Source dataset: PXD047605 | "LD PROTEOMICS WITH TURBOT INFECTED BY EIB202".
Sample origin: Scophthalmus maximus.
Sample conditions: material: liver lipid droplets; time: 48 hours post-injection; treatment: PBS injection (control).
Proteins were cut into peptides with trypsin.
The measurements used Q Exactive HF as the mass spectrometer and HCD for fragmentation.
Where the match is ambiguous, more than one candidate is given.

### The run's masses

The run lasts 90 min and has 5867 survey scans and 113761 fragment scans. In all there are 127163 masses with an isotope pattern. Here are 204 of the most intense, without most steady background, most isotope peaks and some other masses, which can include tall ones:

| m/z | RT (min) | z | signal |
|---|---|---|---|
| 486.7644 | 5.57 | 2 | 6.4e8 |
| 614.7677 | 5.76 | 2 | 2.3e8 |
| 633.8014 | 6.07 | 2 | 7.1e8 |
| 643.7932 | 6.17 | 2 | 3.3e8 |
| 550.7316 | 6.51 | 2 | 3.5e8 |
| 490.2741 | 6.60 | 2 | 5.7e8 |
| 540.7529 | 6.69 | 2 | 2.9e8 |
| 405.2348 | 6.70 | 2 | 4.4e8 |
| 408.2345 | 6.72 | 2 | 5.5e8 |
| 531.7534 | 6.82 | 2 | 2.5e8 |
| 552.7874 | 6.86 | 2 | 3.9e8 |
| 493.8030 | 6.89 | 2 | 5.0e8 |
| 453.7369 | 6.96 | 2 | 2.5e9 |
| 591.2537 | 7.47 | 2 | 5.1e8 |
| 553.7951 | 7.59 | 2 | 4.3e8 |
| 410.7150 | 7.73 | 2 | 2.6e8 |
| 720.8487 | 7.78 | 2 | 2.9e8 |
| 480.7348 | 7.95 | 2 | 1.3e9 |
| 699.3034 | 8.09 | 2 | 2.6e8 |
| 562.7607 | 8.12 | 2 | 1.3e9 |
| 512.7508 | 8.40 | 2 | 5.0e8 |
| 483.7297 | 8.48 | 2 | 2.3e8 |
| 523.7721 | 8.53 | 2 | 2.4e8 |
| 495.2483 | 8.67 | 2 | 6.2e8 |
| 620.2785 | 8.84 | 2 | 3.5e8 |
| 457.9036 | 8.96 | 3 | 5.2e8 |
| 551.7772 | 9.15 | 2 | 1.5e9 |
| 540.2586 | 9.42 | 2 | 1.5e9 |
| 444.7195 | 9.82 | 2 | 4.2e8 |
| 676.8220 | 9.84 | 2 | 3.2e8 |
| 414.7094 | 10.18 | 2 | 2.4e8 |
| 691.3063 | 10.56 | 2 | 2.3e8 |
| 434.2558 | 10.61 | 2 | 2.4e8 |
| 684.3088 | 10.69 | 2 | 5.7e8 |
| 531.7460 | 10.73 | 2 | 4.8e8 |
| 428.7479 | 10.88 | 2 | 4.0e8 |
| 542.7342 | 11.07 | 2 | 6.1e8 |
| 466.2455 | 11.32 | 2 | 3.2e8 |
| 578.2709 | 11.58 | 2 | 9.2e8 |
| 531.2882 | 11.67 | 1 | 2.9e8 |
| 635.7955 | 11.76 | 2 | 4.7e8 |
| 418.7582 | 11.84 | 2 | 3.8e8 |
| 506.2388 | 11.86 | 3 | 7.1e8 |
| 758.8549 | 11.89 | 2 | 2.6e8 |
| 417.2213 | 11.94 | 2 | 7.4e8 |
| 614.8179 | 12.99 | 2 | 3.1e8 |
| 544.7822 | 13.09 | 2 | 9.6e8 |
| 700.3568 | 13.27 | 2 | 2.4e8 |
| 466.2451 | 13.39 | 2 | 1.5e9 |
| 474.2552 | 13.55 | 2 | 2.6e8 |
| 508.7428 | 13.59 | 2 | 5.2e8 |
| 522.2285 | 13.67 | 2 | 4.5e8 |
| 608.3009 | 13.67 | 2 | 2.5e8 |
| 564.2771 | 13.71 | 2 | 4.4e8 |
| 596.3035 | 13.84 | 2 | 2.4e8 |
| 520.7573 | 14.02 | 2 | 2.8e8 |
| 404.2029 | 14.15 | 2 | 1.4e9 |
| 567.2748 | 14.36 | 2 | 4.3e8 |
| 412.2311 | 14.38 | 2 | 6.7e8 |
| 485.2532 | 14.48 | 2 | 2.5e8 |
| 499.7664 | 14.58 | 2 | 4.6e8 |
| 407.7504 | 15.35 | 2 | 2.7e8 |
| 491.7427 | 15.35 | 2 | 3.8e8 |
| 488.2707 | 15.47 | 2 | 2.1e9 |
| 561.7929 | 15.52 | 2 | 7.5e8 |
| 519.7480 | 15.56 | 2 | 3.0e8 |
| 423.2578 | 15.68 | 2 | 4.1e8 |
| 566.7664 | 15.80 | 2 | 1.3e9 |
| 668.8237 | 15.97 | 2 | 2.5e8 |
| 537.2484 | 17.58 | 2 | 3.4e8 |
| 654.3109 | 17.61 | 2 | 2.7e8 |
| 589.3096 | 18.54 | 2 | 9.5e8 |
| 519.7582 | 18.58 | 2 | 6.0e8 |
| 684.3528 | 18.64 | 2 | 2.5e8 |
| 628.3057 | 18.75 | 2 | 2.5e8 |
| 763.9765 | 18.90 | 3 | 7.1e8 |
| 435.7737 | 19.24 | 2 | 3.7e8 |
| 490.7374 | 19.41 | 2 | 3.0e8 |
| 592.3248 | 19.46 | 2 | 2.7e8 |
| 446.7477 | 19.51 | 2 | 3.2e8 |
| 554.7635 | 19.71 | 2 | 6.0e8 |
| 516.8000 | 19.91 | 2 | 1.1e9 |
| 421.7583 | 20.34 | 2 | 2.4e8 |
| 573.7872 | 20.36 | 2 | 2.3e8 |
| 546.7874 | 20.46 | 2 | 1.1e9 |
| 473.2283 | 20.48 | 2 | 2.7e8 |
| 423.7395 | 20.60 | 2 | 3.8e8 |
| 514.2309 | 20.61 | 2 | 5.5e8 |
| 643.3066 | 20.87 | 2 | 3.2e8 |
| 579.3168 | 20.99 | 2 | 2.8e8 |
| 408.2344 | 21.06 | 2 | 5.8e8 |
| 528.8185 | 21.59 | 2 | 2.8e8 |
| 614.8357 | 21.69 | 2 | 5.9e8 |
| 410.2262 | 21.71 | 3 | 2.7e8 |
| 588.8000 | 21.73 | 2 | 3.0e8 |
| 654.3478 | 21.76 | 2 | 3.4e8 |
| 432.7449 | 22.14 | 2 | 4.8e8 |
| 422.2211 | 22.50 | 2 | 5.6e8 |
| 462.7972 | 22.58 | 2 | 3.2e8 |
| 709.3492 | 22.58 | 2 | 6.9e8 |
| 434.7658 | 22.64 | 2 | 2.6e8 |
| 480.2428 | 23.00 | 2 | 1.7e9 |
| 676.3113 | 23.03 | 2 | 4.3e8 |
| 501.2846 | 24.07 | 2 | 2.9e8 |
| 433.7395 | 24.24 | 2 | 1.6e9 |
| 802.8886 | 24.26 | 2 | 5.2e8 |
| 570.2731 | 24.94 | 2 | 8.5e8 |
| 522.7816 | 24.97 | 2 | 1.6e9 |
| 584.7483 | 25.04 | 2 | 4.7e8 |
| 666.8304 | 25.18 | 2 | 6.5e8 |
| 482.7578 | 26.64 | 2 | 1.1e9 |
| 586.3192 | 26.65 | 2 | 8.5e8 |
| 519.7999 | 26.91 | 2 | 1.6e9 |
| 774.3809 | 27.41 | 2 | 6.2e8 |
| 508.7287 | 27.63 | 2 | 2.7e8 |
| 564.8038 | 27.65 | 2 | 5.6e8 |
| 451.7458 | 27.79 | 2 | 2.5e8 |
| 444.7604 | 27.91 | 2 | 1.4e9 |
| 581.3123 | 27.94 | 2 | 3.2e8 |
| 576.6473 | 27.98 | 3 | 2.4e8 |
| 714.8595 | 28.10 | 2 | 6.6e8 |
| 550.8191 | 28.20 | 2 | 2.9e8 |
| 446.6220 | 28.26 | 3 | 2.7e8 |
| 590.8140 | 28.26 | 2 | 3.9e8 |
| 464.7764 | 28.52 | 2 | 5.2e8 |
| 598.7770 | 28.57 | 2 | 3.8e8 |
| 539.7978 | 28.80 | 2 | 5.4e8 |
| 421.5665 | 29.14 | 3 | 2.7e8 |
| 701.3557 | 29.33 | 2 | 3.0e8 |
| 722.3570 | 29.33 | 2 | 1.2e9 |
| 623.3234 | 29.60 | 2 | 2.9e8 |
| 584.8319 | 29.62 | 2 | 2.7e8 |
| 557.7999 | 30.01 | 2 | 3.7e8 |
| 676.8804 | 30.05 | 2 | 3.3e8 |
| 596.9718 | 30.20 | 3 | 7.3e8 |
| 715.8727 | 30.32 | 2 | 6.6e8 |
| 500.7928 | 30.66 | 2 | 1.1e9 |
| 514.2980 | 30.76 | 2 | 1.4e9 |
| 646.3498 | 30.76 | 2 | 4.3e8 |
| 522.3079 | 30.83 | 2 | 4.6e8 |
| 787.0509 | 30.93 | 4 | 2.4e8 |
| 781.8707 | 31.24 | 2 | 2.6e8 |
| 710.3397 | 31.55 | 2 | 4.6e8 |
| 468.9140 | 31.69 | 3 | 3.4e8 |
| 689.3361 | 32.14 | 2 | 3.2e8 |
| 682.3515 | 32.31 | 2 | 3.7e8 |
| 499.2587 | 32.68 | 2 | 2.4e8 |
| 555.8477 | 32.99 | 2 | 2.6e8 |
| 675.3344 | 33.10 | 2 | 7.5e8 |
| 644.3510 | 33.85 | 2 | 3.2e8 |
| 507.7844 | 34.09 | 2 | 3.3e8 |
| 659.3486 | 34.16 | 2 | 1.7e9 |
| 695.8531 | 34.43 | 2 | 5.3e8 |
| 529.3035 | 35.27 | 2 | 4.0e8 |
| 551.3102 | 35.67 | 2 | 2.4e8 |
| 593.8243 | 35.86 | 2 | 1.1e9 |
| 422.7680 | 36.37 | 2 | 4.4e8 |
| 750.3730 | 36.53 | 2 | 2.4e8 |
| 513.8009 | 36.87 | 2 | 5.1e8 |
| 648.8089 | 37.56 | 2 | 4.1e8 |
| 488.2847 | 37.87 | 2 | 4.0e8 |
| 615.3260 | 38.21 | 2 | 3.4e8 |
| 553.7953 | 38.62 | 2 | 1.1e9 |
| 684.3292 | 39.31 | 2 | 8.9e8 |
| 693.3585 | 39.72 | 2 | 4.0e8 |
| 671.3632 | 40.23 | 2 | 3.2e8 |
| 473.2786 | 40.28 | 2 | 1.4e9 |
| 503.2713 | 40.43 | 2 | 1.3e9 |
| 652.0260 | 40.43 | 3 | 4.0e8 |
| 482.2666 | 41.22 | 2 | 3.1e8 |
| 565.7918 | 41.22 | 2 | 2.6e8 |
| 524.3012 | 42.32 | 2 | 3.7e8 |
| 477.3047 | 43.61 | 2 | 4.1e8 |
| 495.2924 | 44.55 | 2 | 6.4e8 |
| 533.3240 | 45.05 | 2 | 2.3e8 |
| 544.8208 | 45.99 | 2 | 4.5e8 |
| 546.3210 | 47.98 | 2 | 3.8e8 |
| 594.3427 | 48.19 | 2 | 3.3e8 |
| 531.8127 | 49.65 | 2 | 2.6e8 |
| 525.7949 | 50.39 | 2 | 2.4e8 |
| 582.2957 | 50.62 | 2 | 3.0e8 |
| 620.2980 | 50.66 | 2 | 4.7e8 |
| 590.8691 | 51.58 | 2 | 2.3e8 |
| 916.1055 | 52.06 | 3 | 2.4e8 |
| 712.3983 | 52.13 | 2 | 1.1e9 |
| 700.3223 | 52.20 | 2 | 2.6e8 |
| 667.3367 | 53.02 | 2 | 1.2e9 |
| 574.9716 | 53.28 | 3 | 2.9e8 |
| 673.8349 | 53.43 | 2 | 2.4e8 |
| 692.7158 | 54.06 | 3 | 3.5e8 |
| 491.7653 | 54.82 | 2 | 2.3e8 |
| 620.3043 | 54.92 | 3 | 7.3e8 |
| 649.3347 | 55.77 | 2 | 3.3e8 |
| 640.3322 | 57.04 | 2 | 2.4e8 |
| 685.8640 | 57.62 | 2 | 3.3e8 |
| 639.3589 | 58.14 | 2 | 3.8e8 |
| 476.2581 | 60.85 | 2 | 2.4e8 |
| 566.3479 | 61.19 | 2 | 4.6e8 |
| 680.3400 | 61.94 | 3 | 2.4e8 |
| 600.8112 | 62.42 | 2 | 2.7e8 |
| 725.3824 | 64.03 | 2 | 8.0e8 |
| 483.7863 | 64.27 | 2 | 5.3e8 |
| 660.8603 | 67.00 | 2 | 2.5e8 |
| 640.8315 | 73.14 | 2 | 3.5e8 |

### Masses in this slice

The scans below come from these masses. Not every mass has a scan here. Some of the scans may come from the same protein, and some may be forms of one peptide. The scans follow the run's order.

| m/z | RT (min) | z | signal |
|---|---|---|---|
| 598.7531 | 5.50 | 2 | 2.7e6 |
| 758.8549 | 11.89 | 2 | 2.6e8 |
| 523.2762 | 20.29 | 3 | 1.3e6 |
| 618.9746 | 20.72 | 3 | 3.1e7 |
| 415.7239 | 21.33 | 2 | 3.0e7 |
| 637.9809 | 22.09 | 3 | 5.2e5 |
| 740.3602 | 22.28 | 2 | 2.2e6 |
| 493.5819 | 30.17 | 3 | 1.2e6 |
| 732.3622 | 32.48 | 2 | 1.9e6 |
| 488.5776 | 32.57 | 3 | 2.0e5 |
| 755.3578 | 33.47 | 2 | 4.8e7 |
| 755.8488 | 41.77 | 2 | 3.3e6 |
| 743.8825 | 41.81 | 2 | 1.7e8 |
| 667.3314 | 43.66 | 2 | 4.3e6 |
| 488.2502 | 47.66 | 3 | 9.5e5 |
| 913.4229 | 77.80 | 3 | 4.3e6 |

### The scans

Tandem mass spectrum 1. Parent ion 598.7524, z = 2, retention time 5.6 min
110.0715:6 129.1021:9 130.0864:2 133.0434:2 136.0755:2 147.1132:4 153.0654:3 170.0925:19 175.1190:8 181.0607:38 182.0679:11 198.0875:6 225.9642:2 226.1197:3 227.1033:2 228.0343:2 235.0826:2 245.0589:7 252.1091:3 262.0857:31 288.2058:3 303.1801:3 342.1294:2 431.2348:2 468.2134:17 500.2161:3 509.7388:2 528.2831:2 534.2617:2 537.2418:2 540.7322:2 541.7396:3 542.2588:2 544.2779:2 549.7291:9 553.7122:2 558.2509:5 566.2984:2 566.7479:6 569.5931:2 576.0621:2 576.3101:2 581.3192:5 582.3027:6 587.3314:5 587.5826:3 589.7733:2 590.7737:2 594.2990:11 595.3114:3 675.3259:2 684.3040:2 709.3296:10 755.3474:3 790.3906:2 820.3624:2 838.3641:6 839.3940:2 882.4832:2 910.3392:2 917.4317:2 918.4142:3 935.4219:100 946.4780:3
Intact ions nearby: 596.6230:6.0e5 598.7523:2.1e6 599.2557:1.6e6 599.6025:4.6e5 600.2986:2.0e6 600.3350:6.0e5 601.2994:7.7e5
Explained peaks: 136.08 (immonium Y) | 175.12 (y_1) | 198.09 (b_2-CH4SO) | 227.10 (PE internal) | 245.06 (b_2-NH3) | 262.09 (b_2) | 303.18 (y_3) | 342.13 (PED internal) | 431.23 (y_4) | 468.21 (y_8²⁺) | 541.74 (y_9²⁺) | 594.30 (y_5) | 709.33 (y_6) | 820.36 (y_7-H2O) | 838.36 (y_7) | 935.42 (y_8)
ID: NM(+15.99)PEDYQGAR
Confidence: 99%
Alternative assignments: none

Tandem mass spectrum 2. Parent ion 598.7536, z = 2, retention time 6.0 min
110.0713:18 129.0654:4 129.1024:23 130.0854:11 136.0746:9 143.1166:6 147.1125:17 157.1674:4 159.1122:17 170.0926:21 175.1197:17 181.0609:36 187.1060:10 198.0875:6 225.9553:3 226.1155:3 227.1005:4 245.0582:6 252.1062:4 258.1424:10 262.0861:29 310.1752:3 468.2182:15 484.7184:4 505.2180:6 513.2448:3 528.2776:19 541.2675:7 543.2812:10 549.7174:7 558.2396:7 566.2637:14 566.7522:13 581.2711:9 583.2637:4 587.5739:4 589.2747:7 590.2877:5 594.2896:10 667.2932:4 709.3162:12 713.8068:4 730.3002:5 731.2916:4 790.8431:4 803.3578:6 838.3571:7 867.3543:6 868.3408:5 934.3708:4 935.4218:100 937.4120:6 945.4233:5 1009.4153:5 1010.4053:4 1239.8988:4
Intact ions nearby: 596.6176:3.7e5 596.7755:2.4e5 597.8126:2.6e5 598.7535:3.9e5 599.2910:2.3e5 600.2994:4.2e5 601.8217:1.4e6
Same precursor as scan 1 and at about the same time. The peaks in common include scan 1's b_2, y_1, y_5, y_6, y_7, y_8 and y_8²⁺.
Explained peaks: 136.07 (immonium Y) | 175.12 (y_1) | 198.09 (b_2-CH4SO) | 245.06 (b_2-NH3) | 262.09 (b_2) | 468.22 (y_8²⁺) | 566.75 (prec-CH4SO²⁺) | 594.29 (y_5) | 709.32 (y_6) | 838.36 (y_7) | 935.42 (y_8)
ID: NM(+15.99)PEDYQGAR
Confidence: 98%
Alternative assignments: none

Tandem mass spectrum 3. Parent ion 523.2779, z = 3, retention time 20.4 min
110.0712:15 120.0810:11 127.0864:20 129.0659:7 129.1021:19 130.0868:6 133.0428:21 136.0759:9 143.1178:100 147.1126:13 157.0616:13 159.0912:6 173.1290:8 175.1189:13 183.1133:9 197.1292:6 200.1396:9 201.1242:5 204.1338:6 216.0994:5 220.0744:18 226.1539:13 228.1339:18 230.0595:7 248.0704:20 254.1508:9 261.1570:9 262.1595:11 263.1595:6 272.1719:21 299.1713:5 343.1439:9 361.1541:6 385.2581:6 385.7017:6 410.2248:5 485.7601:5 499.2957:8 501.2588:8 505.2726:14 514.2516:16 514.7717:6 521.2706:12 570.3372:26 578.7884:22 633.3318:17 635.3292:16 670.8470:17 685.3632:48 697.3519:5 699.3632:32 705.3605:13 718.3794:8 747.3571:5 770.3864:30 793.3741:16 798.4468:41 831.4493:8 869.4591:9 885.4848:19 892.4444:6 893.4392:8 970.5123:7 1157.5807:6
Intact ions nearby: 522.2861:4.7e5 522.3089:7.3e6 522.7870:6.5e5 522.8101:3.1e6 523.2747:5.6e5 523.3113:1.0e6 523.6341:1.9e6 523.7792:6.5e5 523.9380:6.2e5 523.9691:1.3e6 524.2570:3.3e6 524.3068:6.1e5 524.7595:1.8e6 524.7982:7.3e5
Explained peaks: 110.07 (immonium H) | 129.07 (GA internal) | 143.12 (a_1) | 173.13 (TV-CO internal) | 175.12 (y_1) | 183.11 (TV-H2O internal) | 200.14 (a_2) | 201.12 (TV internal) | 228.13 (b_2) | 299.17 (b_3) | 385.70 (y_7²⁺) | 485.76 (y_9²⁺) | 505.27 (y_5) | 521.27 (y_10²⁺) | 578.79 (y_11²⁺) | 633.33 (y_6) | 635.33 (y_12²⁺) | 670.85 (y_13²⁺) | 697.35 (b_14²⁺) | 699.36 (b_7) | 770.39 (y_7) | 798.45 (b_8) | 869.46 (y_8) | 970.51 (y_9)
ID: (+57.02)-LGALDATVHQGVSSR
Confidence: 65%
Alternative assignments: none

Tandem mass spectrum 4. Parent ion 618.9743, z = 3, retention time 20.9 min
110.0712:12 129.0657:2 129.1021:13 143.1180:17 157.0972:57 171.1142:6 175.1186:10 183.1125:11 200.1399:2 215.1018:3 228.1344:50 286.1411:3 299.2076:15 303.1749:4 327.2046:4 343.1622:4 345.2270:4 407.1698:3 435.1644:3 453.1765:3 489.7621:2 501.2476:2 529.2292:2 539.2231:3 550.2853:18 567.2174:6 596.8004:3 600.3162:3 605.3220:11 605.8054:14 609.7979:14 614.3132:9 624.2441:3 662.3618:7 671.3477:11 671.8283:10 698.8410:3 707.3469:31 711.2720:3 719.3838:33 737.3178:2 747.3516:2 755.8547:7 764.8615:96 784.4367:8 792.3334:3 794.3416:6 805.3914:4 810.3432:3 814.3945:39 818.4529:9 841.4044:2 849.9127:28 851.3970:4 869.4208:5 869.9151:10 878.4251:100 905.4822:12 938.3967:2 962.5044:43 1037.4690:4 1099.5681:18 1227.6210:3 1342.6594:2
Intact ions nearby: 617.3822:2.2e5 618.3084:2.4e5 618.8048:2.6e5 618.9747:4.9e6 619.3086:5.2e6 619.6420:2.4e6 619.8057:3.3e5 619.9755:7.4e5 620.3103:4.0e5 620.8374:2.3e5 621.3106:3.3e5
Explained peaks: 110.07 (immonium H) | 129.07 (GA internal) | 129.10 (a_2) | 143.12 (AV-CO internal) | 157.10 (b_2) | 171.11 (AV internal) | 175.12 (y_1) | 200.14 (a_3) | 215.10 (VD internal) | 228.13 (b_3) | 286.14 (AVD internal) | 299.21 (a_4) | 303.17 (y_5²⁺) | 327.20 (b_4) | 343.16 (GAVD internal) | 345.23 (y_3) | 550.29 (y_11²⁺) | 605.81 (y_12-NH3²⁺) | 614.31 (y_12²⁺) | 662.36 (y_6) | 671.83 (y_13²⁺) | 698.84 (y_14-NH3²⁺) | 707.35 (y_14²⁺) | 719.38 (y_7) | 755.85 (b_16²⁺) | 764.86 (y_15²⁺) | 805.39 (y_16-H2O²⁺) | 814.39 (y_16²⁺) | 818.45 (y_8) | 841.40 (y_17-NH3²⁺) | 849.91 (y_17²⁺) | 869.42 (y_18-H2O²⁺) | 869.92 (y_18-NH3²⁺) | 878.43 (y_18²⁺) | 905.48 (y_9) | 962.50 (y_10) | 1037.47 (b_11) | 1099.57 (y_11) | 1227.62 (y_12) | 1342.66 (y_13)
ID: VGAVDADQHGSVGGPYGIR
Confidence: 99%
Alternative assignments: none

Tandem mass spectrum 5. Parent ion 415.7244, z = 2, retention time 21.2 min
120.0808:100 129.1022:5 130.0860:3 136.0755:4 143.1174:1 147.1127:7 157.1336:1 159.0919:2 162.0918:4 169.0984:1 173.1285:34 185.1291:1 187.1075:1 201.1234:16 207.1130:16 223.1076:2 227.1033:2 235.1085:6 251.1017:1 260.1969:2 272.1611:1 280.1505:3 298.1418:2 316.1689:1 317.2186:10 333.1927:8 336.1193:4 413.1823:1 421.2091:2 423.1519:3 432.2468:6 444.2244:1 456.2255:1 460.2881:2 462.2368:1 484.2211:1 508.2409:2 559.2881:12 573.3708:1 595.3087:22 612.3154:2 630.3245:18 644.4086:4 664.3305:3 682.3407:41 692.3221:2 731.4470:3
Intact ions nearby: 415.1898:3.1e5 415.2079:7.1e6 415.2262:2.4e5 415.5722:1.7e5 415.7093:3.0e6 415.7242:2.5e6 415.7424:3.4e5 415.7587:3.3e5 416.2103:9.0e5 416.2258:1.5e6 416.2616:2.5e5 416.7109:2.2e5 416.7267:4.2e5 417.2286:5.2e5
Explained peaks: 129.10 (y_1-H2O) | 130.09 (y_1-NH3) | 147.11 (y_1) | 159.09 (immonium W) | 173.13 (a_2) | 201.12 (b_2) | 272.16 (b_3) | 280.15 (y_4²⁺) | 298.14 (APE internal) | 316.17 (y_2-NH3) | 333.19 (y_2) | 413.18 (PEW internal) | 444.22 (y_3-H2O) | 462.24 (y_3) | 484.22 (APEW internal) | 559.29 (y_4) | 612.32 (y_5-H2O) | 630.32 (y_5)
ID: SLAPEWK
Confidence: 99%
Alternative assignments: none

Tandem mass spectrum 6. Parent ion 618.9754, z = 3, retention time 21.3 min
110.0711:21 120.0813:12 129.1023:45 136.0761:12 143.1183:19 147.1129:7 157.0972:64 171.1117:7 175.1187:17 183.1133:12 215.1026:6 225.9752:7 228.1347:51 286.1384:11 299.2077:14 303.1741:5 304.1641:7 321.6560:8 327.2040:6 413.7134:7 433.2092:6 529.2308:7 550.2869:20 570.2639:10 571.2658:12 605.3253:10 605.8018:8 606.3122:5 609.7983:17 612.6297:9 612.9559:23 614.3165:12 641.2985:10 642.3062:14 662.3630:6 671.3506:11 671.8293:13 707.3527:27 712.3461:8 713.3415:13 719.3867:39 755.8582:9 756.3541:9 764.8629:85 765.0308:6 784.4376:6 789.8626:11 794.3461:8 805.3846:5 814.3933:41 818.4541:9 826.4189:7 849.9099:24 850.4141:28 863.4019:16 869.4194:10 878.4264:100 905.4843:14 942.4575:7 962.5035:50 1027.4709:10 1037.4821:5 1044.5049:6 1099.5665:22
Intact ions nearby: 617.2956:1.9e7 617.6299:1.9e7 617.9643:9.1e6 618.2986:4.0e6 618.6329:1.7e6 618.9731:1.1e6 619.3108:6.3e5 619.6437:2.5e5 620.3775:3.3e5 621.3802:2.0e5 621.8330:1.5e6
Same precursor as scan 4 and at about the same time. The peaks in common include scan 4's y_11²⁺, y_12²⁺, y_13²⁺, y_14²⁺, y_15²⁺, y_16²⁺, y_17²⁺ and y_18²⁺.
Explained peaks: 110.07 (immonium H) | 129.10 (a_2) | 136.08 (immonium Y) | 143.12 (AV-CO internal) | 157.10 (b_2) | 171.11 (AV internal) | 175.12 (y_1) | 215.10 (VD internal) | 228.13 (b_3) | 286.14 (AVD internal) | 299.21 (a_4) | 303.17 (y_5²⁺) | 327.20 (b_4) | 550.29 (y_11²⁺) | 605.80 (y_12-NH3²⁺) | 614.32 (y_12²⁺) | 662.36 (y_6) | 671.83 (y_13²⁺) | 707.35 (y_14²⁺) | 719.39 (y_7) | 755.86 (b_16²⁺) | 756.35 (b_8) | 764.86 (y_15²⁺) | 805.38 (y_16-H2O²⁺) | 814.39 (y_16²⁺) | 818.45 (y_8) | 849.91 (y_17²⁺) | 850.41 (y_17²⁺ iso1) | 869.42 (y_18-H2O²⁺) | 878.43 (y_18²⁺) | 905.48 (y_9) | 962.50 (y_10) | 1099.57 (y_11)
ID: VGAVDADQHGSVGGPYGIR
Confidence: 99%
Alternative assignments: none

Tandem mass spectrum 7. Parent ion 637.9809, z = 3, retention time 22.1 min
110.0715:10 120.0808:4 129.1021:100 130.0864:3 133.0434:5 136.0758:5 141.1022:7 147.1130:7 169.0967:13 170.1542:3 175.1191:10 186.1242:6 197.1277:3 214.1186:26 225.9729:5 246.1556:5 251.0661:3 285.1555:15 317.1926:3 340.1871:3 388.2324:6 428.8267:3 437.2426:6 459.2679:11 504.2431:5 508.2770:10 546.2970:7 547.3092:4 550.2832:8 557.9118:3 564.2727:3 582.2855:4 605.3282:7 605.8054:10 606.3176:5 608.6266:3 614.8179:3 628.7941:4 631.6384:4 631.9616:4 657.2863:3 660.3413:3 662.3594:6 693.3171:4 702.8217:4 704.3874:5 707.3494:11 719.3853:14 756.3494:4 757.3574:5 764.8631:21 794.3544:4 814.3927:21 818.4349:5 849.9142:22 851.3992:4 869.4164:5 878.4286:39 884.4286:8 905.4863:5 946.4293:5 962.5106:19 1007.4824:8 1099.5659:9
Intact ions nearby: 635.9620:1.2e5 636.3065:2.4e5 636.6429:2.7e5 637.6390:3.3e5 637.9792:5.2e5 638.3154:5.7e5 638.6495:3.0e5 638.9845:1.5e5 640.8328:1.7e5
Against scan 6, this peptide measures about 57.02 Da heavier. Shared peaks include scan 6's y_10, y_11, y_11²⁺, y_14²⁺, y_15²⁺, y_16²⁺, y_17²⁺ and y_18²⁺. Moved by the same mass: that scan's b_2 to 214.12, b_3 to 285.16.
Explained peaks: 110.07 (immonium H) | 129.10 (a_1) | 136.08 (immonium Y) | 175.12 (y_1) | 186.12 (a_2) | 214.12 (b_2) | 285.16 (b_3) | 550.28 (y_11²⁺) | 605.81 (y_12-NH3²⁺) | 662.36 (y_6) | 702.82 (b_15²⁺) | 707.35 (y_14²⁺) | 719.39 (y_7) | 756.35 (y_15-NH3²⁺) | 764.86 (y_15²⁺) | 814.39 (y_16²⁺) | 849.91 (y_17²⁺) | 869.42 (b_18²⁺) | 878.43 (y_18²⁺) | 905.49 (y_9) | 962.51 (y_10) | 1099.57 (y_11)
ID: (+57.02)-VGAVDADQHGSVGGPYGIR
Confidence: 80%
Alternative assignments: none

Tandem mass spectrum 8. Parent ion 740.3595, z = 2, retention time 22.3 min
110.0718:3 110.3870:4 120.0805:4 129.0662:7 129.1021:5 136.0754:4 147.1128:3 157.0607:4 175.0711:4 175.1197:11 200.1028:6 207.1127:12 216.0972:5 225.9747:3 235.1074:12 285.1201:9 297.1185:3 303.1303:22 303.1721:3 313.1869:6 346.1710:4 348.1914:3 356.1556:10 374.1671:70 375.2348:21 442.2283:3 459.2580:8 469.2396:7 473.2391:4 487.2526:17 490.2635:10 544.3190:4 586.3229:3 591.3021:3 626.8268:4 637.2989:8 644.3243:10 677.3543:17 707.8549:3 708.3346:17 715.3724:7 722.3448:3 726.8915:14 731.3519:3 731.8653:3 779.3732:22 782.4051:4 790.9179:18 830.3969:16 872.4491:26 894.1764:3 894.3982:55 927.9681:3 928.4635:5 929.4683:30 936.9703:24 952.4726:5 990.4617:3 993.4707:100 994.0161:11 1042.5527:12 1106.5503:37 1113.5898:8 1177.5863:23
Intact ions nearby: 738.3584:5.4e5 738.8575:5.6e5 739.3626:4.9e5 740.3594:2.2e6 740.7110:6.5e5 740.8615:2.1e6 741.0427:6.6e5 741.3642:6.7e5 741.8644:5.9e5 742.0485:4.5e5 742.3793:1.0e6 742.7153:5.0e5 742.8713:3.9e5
Explained peaks: 157.06 (b_2-H2O) | 175.07 (b_2) | 175.12 (y_1) | 200.10 (QA internal) | 216.10 (SQ internal) | 285.12 (b_3-H2O) | 303.13 (b_3) | 313.19 (QAI internal) | 346.17 (a_4) | 356.16 (b_4-H2O) | 374.17 (b_4) | 375.23 (y_3) | 459.26 (a_5) | 469.24 (b_5-H2O) | 473.24 (y_4-NH3) | 487.25 (b_5) | 490.26 (y_4) | 586.32 (b_6) | 637.30 (y_5) | 644.32 (y_12-H2O²⁺) | 708.33 (y_6) | 715.37 (y_7-CH4SO) | 731.35 (prec-H2O²⁺) | 779.37 (y_7) | 830.40 (y_8-CH4SO) | 894.40 (y_8) | 929.47 (y_9-CH4SO) | 990.46 (b_10) | 993.47 (y_9) | 1042.55 (y_10-CH4SO) | 1106.55 (y_10) | 1113.59 (y_11-CH4SO) | 1177.59 (y_11)
ID: SSQAIVDAAM(+15.99)N(+0.98)SLR
Confidence: 99%
Alternative assignments: none

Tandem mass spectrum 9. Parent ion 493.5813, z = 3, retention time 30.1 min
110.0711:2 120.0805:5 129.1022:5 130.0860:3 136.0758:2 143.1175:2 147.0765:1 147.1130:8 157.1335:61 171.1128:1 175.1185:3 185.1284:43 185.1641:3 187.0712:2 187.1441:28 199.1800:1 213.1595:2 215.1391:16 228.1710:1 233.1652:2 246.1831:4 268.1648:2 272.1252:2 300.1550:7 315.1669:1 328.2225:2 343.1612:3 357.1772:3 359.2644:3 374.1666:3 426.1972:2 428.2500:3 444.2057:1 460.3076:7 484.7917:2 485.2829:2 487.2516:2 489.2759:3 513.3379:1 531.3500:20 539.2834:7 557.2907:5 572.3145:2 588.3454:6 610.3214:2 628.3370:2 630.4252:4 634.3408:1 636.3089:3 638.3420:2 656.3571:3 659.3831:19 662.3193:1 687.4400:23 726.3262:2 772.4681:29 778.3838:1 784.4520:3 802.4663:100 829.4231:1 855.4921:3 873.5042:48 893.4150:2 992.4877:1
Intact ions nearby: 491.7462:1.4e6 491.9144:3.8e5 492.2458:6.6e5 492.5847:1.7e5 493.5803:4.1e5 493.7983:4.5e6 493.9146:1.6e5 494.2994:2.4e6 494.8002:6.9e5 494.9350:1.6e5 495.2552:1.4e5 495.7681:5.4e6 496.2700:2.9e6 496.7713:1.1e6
Relative to scan 8, the neutral mass is about 0.98 Da lighter. Recurring here: scan 8's b_4, b_5 and y_1. Moved by the same mass: scan 8's y_4 to 489.28, y_5 to 636.31, y_7 to 778.38, y_8 to 893.42, y_9 to 992.49.
Explained peaks: 147.08 (a_2) | 175.12 (y_1) | 374.17 (b_4) | 487.25 (b_5) | 489.28 (y_4) | 572.31 (y_5-CH4SO) | 636.31 (y_5) | 778.38 (y_7) | 893.42 (y_8) | 992.49 (y_9)
ID: SSQAIVDAAM(+15.99)NSLR
Confidence: 90%
Alternative assignments: none
Probably mixed in: LADGVATLVK/2 at m/z 493.80, with 147.11 (y_1) | 185.13 (b_2) | 246.18 (y_2) | 300.16 (b_3) | 357.18 (b_4) | 359.26 (y_3) | 531.35 (y_5) | 687.44 (y_7) | 802.47 (y_8) | 873.50 (y_9)

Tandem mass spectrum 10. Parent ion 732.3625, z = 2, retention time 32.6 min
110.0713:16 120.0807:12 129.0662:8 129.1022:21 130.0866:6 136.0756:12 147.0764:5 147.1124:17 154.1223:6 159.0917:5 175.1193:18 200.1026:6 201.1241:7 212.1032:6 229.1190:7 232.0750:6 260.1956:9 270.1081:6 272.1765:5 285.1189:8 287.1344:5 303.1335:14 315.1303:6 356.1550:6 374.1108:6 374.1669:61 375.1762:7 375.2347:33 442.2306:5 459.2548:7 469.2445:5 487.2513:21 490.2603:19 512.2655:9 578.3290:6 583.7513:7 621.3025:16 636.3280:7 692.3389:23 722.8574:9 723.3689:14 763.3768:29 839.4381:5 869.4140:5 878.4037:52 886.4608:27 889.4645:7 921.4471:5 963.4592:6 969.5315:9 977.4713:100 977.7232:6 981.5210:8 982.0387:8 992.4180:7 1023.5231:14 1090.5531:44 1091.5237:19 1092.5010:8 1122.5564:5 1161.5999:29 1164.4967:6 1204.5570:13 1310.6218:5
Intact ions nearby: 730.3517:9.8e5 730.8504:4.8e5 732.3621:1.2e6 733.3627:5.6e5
Against scan 8, this peptide measures about 15.99 Da lighter. Shared peaks include that scan's b_3, b_4, b_5, y_1, y_3 and y_4. Moved by the same mass: that scan's y_5 to 621.30, y_6 to 692.34, y_7 to 763.38, y_8 to 878.40, y_9 to 977.47.
Explained peaks: 147.08 (a_2) | 175.12 (y_1) | 200.10 (QA internal) | 201.12 (SL internal) | 285.12 (b_3-H2O) | 287.13 (SQA internal) | 303.13 (b_3) | 356.16 (b_4-H2O) | 374.17 (b_4) | 375.23 (y_3) | 459.25 (a_5) | 469.24 (b_5-H2O) | 487.25 (b_5) | 490.26 (y_4) | 621.30 (y_5) | 636.33 (y_12-H2O²⁺) | 692.34 (y_6) | 763.38 (y_7) | 878.40 (y_8) | 977.47 (y_9) | 1090.55 (y_10) | 1161.60 (y_11)
ID: SSQAIVDAAMN(+0.98)SLR
Confidence: 99%
Alternative assignments: none

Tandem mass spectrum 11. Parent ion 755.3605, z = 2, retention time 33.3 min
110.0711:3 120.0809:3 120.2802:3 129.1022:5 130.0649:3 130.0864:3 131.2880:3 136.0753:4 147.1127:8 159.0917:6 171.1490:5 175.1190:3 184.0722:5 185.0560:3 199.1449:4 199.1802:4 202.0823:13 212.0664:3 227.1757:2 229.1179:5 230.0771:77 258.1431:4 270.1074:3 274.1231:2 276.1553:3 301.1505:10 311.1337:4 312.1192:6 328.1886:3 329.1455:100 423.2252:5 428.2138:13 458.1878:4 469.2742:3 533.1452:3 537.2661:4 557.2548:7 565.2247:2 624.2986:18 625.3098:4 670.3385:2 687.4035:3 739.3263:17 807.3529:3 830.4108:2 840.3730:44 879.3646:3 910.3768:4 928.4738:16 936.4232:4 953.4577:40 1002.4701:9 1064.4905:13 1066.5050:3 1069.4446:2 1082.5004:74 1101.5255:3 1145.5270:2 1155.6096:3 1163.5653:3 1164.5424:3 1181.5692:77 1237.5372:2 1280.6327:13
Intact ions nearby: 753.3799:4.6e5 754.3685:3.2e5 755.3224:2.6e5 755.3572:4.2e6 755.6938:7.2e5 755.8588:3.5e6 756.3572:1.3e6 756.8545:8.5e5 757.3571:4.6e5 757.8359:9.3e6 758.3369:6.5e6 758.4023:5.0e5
Explained peaks: 120.08 (immonium F) | 129.10 (y_1-H2O) | 130.09 (y_1-NH3) | 147.11 (y_1) | 171.15 (VV-CO internal) | 199.14 (VV internal) | 202.08 (a_2) | 212.07 (b_2-H2O) | 229.12 (VE internal) | 230.08 (b_2) | 258.14 (y_2-H2O) | 276.16 (y_2) | 301.15 (a_3) | 311.13 (b_3-H2O) | 312.12 (b_3-NH3) | 328.19 (VVE internal) | 329.15 (b_3) | 423.23 (y_3) | 428.21 (b_4) | 537.27 (y_4) | 557.25 (b_5) | 624.30 (y_5) | 670.34 (b_6) | 739.33 (y_6) | 840.37 (y_7) | 936.42 (y_8-NH3) | 953.46 (y_8) | 1064.49 (y_9-H2O) | 1082.50 (y_9) | 1163.57 (y_10-H2O) | 1164.54 (y_10-NH3) | 1181.57 (y_10) | 1280.63 (y_11)
ID: NDVVELTDSNFEK
Confidence: 99%
Alternative assignments: none

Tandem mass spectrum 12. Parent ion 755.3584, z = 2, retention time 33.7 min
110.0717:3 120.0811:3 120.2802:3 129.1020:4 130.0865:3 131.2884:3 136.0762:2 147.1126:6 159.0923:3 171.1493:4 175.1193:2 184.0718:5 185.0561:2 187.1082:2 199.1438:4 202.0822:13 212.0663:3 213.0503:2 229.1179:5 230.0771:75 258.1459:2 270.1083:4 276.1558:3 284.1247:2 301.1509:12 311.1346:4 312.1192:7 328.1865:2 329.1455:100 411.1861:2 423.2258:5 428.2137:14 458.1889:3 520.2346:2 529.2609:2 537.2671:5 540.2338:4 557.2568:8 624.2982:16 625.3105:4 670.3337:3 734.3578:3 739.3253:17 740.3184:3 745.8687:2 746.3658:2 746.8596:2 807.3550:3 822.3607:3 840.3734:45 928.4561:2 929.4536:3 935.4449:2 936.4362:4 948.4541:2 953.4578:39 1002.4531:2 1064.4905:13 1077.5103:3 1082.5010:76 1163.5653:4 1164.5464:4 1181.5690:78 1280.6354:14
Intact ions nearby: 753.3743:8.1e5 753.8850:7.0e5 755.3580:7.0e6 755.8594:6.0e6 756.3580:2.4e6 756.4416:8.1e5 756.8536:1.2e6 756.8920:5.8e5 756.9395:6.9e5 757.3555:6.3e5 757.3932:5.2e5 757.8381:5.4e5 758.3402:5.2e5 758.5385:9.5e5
Same precursor as scan 11 and at about the same time. Shared peaks include that scan's y_4, y_5, y_6, y_7, y_8, y_9, y_10 and y_11.
Explained peaks: 120.08 (immonium F) | 129.10 (y_1-H2O) | 130.09 (y_1-NH3) | 147.11 (y_1) | 171.15 (VV-CO internal) | 199.14 (VV internal) | 202.08 (a_2) | 212.07 (b_2-H2O) | 213.05 (b_2-NH3) | 229.12 (VE internal) | 230.08 (b_2) | 258.15 (y_2-H2O) | 276.16 (y_2) | 301.15 (a_3) | 311.13 (b_3-H2O) | 312.12 (b_3-NH3) | 328.19 (VVE internal) | 329.15 (b_3) | 411.19 (b_4-NH3) | 423.23 (y_3) | 428.21 (b_4) | 520.23 (y_4-NH3) | 529.26 (a_5) | 537.27 (y_4) | 540.23 (b_5-NH3) | 557.26 (b_5) | 624.30 (y_5) | 670.33 (b_6) | 739.33 (y_6) | 822.36 (y_7-H2O) | 840.37 (y_7) | 935.44 (y_8-H2O) | 936.44 (y_8-NH3) | 953.46 (y_8) | 1064.49 (y_9-H2O) | 1082.50 (y_9) | 1163.57 (y_10-H2O) | 1164.55 (y_10-NH3) | 1181.57 (y_10) | 1280.64 (y_11)
ID: NDVVELTDSNFEK
Confidence: 99%
Alternative assignments: none

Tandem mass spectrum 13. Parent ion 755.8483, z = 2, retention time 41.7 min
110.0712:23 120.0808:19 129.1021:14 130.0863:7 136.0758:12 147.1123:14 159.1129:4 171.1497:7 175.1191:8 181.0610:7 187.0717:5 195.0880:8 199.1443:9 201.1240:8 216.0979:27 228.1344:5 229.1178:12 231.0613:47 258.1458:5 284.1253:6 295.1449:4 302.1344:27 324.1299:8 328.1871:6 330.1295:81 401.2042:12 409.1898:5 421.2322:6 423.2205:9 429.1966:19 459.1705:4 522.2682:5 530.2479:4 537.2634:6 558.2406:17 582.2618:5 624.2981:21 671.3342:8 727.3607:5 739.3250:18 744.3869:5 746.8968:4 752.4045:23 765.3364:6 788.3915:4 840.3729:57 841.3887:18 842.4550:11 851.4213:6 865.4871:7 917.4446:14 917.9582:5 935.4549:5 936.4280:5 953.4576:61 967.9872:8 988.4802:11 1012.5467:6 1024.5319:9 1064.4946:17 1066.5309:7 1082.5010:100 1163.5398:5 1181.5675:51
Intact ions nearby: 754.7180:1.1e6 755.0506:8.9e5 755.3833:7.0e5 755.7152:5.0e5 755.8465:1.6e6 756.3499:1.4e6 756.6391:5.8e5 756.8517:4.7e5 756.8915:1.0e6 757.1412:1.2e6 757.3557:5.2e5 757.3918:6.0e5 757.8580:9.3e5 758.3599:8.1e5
Compared with scan 11, this peptide measures about 0.98 Da heavier. Recurring here: that scan's y_3, y_4, y_5, y_6, y_7, y_8, y_9 and y_10. Moved by the same mass: that scan's b_3 to 330.13, b_4 to 429.20, b_5 to 558.24.
Explained peaks: 120.08 (immonium F) | 129.10 (y_1-H2O) | 130.09 (y_1-NH3) | 147.11 (y_1) | 171.15 (VV-CO internal) | 199.14 (VV internal) | 201.12 (VE-CO internal) | 229.12 (VE internal) | 231.06 (b_2) | 258.15 (y_2-H2O) | 302.13 (a_3) | 328.19 (VVE internal) | 330.13 (b_3) | 401.20 (a_4) | 423.22 (y_3) | 429.20 (b_4) | 530.25 (a_5) | 537.26 (y_4) | 558.24 (b_5) | 624.30 (y_5) | 739.33 (y_6) | 840.37 (y_7) | 935.45 (y_8-H2O) | 936.43 (y_8-NH3) | 953.46 (y_8) | 1064.49 (y_9-H2O) | 1082.50 (y_9) | 1181.57 (y_10)
ID: N(+0.98)DVVELTDSNFEK
Confidence: 98%
Alternative assignments: none

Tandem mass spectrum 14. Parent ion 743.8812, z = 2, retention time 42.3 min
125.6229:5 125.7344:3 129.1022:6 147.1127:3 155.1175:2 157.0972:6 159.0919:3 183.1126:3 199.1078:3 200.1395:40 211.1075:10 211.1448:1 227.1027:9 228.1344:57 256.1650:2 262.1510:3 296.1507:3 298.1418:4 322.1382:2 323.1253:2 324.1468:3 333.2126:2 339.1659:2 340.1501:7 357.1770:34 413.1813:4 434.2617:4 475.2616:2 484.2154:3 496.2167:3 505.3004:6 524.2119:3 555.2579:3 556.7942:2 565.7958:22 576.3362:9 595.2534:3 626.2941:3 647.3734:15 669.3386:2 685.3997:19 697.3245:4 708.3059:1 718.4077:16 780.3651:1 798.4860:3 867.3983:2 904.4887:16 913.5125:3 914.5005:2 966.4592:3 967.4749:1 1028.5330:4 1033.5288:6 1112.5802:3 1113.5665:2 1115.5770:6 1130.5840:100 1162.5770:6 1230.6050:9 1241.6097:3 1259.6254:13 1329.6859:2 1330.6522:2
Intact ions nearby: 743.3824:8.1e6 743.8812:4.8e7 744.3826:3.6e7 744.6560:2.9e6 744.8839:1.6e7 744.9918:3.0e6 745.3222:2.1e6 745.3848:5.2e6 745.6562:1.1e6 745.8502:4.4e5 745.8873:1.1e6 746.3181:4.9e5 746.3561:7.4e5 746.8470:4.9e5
Explained peaks: 129.10 (y_1-H2O) | 147.11 (y_1) | 159.09 (immonium W) | 199.11 (EP-CO internal) | 200.14 (a_2) | 211.11 (b_2-NH3) | 227.10 (EP internal) | 228.13 (b_2) | 333.21 (y_3) | 339.17 (b_3-H2O) | 340.15 (b_3-NH3) | 357.18 (b_3) | 413.18 (PEW internal) | 434.26 (y_4) | 484.22 (PEWA internal) | 505.30 (y_5) | 555.26 (PEWAA internal) | 556.79 (y_11-H2O²⁺) | 565.80 (y_11²⁺) | 576.34 (y_6) | 626.29 (PEWAAA internal) | 647.37 (y_7) | 718.41 (y_8) | 904.49 (y_9) | 1033.53 (y_10) | 1112.58 (y_11-H2O) | 1113.57 (y_11-NH3) | 1130.58 (y_11) | 1241.61 (y_12-H2O) | 1259.63 (y_12)
ID: NLEPEWAAAATSVK
Confidence: 99%
Alternative assignments: none

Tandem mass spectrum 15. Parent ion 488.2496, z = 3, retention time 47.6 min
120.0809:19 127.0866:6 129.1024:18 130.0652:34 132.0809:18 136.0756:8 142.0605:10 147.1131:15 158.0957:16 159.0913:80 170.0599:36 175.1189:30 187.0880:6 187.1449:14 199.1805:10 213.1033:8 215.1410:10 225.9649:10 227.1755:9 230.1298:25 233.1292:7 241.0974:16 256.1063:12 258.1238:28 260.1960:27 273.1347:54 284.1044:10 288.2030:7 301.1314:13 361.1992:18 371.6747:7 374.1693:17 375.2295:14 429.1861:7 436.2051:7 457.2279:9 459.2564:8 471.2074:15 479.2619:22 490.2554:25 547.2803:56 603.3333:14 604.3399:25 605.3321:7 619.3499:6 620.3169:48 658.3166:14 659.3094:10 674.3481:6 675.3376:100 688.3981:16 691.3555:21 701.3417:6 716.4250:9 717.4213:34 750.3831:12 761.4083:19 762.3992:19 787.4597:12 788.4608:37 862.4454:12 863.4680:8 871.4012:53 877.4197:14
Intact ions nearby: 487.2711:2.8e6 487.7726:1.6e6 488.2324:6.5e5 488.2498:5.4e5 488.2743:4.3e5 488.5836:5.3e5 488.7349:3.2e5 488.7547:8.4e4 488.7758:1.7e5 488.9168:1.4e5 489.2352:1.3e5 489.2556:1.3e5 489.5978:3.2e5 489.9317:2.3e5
Relative to scan 10, the neutral mass is about 0.98 Da lighter. The peaks in common include that scan's b_4, y_1 and y_3. Moved by the same mass: scan 10's y_5 to 620.32, y_6 to 691.36, y_7 to 762.40, y_8 to 877.42.
Explained peaks: 175.12 (y_1) | 288.20 (y_2) | 374.17 (b_4) | 375.23 (y_3) | 620.32 (y_5) | 691.36 (y_6) | 701.34 (b_7) | 762.40 (y_7) | 877.42 (y_8)
ID: SSQAIVDAAMNSLR
Confidence: 90%
Alternative assignments: none

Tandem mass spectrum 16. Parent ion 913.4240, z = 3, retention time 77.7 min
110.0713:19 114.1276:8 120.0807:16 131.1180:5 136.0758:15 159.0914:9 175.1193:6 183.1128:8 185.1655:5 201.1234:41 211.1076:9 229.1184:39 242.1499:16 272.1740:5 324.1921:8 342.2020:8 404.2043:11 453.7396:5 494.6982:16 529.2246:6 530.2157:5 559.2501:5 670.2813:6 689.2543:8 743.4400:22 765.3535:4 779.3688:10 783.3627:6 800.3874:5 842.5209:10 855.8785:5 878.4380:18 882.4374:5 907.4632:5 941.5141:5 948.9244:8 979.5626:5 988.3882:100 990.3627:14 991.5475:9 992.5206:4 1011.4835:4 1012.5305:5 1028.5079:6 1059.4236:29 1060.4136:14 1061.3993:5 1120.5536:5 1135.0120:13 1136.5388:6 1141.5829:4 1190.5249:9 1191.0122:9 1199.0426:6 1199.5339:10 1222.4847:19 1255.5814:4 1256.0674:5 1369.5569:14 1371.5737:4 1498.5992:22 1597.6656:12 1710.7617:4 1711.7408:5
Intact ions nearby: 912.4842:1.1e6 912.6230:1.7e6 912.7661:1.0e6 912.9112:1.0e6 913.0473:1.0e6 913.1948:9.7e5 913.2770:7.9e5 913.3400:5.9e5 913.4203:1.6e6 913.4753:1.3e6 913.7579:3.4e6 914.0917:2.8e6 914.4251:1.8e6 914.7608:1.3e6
Explained peaks: 110.07 (immonium H) | 120.08 (immonium F) | 136.08 (immonium Y) | 159.09 (immonium W) | 175.12 (y_1) | 201.12 (a_2) | 211.11 (b_2-H2O) | 229.12 (b_2) | 242.15 (IQ internal) | 324.19 (b_3-H2O) | 342.20 (b_3) | 494.70 (y_7²⁺) | 529.22 (y_4) | 530.22 (y_8²⁺) | 689.25 (y_5) | 855.88 (y_13²⁺) | 948.92 (y_14²⁺) | 988.39 (y_7) | 1011.48 (b_9-NH3) | 1028.51 (b_9) | 1059.42 (y_8) | 1135.01 (y_18²⁺) | 1141.58 (b_10) | 1190.52 (y_19-NH3²⁺) | 1199.04 (y_19²⁺) | 1199.53 (y_19²⁺ iso1) | 1222.48 (y_9) | 1255.58 (y_20²⁺) | 1369.56 (y_10) | 1498.60 (y_11) | 1597.67 (y_12) | 1710.76 (y_13)
ID: EVIQSDGLWLVEFYAPW(+15.99)C(+57.02)GHC(+57.02)R
Confidence: 40%
Alternative assignments: EVIQSDGLWLVEFYAP(+15.99)WC(+57.02)GHC(+57.02)R 35%
Localization is not certain.

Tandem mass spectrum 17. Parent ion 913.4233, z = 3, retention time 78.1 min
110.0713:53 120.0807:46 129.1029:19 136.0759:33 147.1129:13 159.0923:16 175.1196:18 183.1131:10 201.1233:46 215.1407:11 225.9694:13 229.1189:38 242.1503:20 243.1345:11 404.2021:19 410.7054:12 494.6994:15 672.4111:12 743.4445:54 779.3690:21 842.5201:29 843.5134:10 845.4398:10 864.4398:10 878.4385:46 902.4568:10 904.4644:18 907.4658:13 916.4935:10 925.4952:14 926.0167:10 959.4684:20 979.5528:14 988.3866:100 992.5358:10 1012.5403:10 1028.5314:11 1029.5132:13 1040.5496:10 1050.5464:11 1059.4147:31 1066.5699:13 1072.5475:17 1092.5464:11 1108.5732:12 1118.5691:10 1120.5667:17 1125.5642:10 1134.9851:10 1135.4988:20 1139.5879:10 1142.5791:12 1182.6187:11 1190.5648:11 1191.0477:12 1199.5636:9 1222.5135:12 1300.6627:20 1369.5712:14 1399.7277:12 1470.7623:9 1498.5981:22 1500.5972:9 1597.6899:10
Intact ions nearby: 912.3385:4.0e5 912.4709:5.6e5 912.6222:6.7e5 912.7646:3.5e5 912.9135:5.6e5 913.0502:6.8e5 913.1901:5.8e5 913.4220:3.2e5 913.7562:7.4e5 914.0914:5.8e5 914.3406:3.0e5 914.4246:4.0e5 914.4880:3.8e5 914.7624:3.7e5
Explained peaks: 110.07 (immonium H) | 120.08 (immonium F) | 136.08 (immonium Y) | 159.09 (immonium W) | 175.12 (y_1) | 201.12 (a_2) | 229.12 (b_2) | 494.70 (y_7²⁺) | 988.39 (y_7) | 1059.41 (y_8) | 1134.99 (y_18²⁺) | 1369.57 (y_10) | 1498.60 (y_11) | 1597.69 (y_12)
ID: EVIQSDGLWLVEFYAPW(+15.99)C(+57.02)GHC(+57.02)R
Confidence: 20%
Alternative assignments: EVIQSDGLWLVEFYAP(+15.99)WC(+57.02)GHC(+57.02)R 15%
Localization is not certain.

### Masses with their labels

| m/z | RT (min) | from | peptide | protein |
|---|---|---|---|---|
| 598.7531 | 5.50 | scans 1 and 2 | NM(+15.99)PEDYQGAR | Protein disulfide-isomerase A6 (A0A6A4RMA7) |
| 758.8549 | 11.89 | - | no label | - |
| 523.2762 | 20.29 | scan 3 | (+57.02)-LGALDATVHQGVSSR (uncertain) | Protein disulfide-isomerase A6 (A0A6A4RMA7), if the peptide is right |
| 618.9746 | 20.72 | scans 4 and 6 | VGAVDADQHGSVGGPYGIR | Protein disulfide-isomerase A6 (A0A6A4RMA7) |
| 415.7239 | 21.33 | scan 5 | SLAPEWK | Protein disulfide-isomerase A6 (A0A6A4RMA7) |
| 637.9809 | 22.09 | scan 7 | (+57.02)-VGAVDADQHGSVGGPYGIR (uncertain) | Protein disulfide-isomerase A6 (A0A6A4RMA7), if the peptide is right |
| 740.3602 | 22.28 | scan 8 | SSQAIVDAAM(+15.99)N(+0.98)SLR | Protein disulfide-isomerase A6 (A0A6A4RMA7) |
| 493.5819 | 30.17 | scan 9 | SSQAIVDAAM(+15.99)NSLR | Protein disulfide-isomerase A6 (A0A6A4RMA7) |
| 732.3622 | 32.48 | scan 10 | SSQAIVDAAMN(+0.98)SLR | Protein disulfide-isomerase A6 (A0A6A4RMA7) |
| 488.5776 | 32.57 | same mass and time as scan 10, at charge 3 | SSQAIVDAAMN(+0.98)SLR | Protein disulfide-isomerase A6 (A0A6A4RMA7) |
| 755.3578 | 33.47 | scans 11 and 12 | NDVVELTDSNFEK | Protein disulfide-isomerase A6 (A0A6A4RMA7) |
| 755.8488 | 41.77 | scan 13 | N(+0.98)DVVELTDSNFEK | Protein disulfide-isomerase A6 (A0A6A4RMA7) |
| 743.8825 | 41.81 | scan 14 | NLEPEWAAAATSVK | Protein disulfide-isomerase A6 (A0A6A4RMA7) |
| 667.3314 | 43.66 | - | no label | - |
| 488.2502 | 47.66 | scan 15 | SSQAIVDAAMNSLR | Protein disulfide-isomerase A6 (A0A6A4RMA7) |
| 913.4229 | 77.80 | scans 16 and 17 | EVIQSDGLWLVEFYAPW(+15.99)C(+57.02)GHC(+57.02)R (only a guess) | Protein disulfide-isomerase A6 (A0A6A4RMA7), if the peptide is right |

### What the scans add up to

- Scans 1, 2, 4, 5, 6, 8, 9, 10, 11, 12, 13, 14 and 15: 6 peptides of Protein disulfide-isomerase A6 (F2P81_024276, A0A6A4RMA7). These scans cover residues 176-182, 194-212, 225-248, 276-288 and 311-324 of its 558 residues. Scans 3, 7, 16 and 17 may belong here too.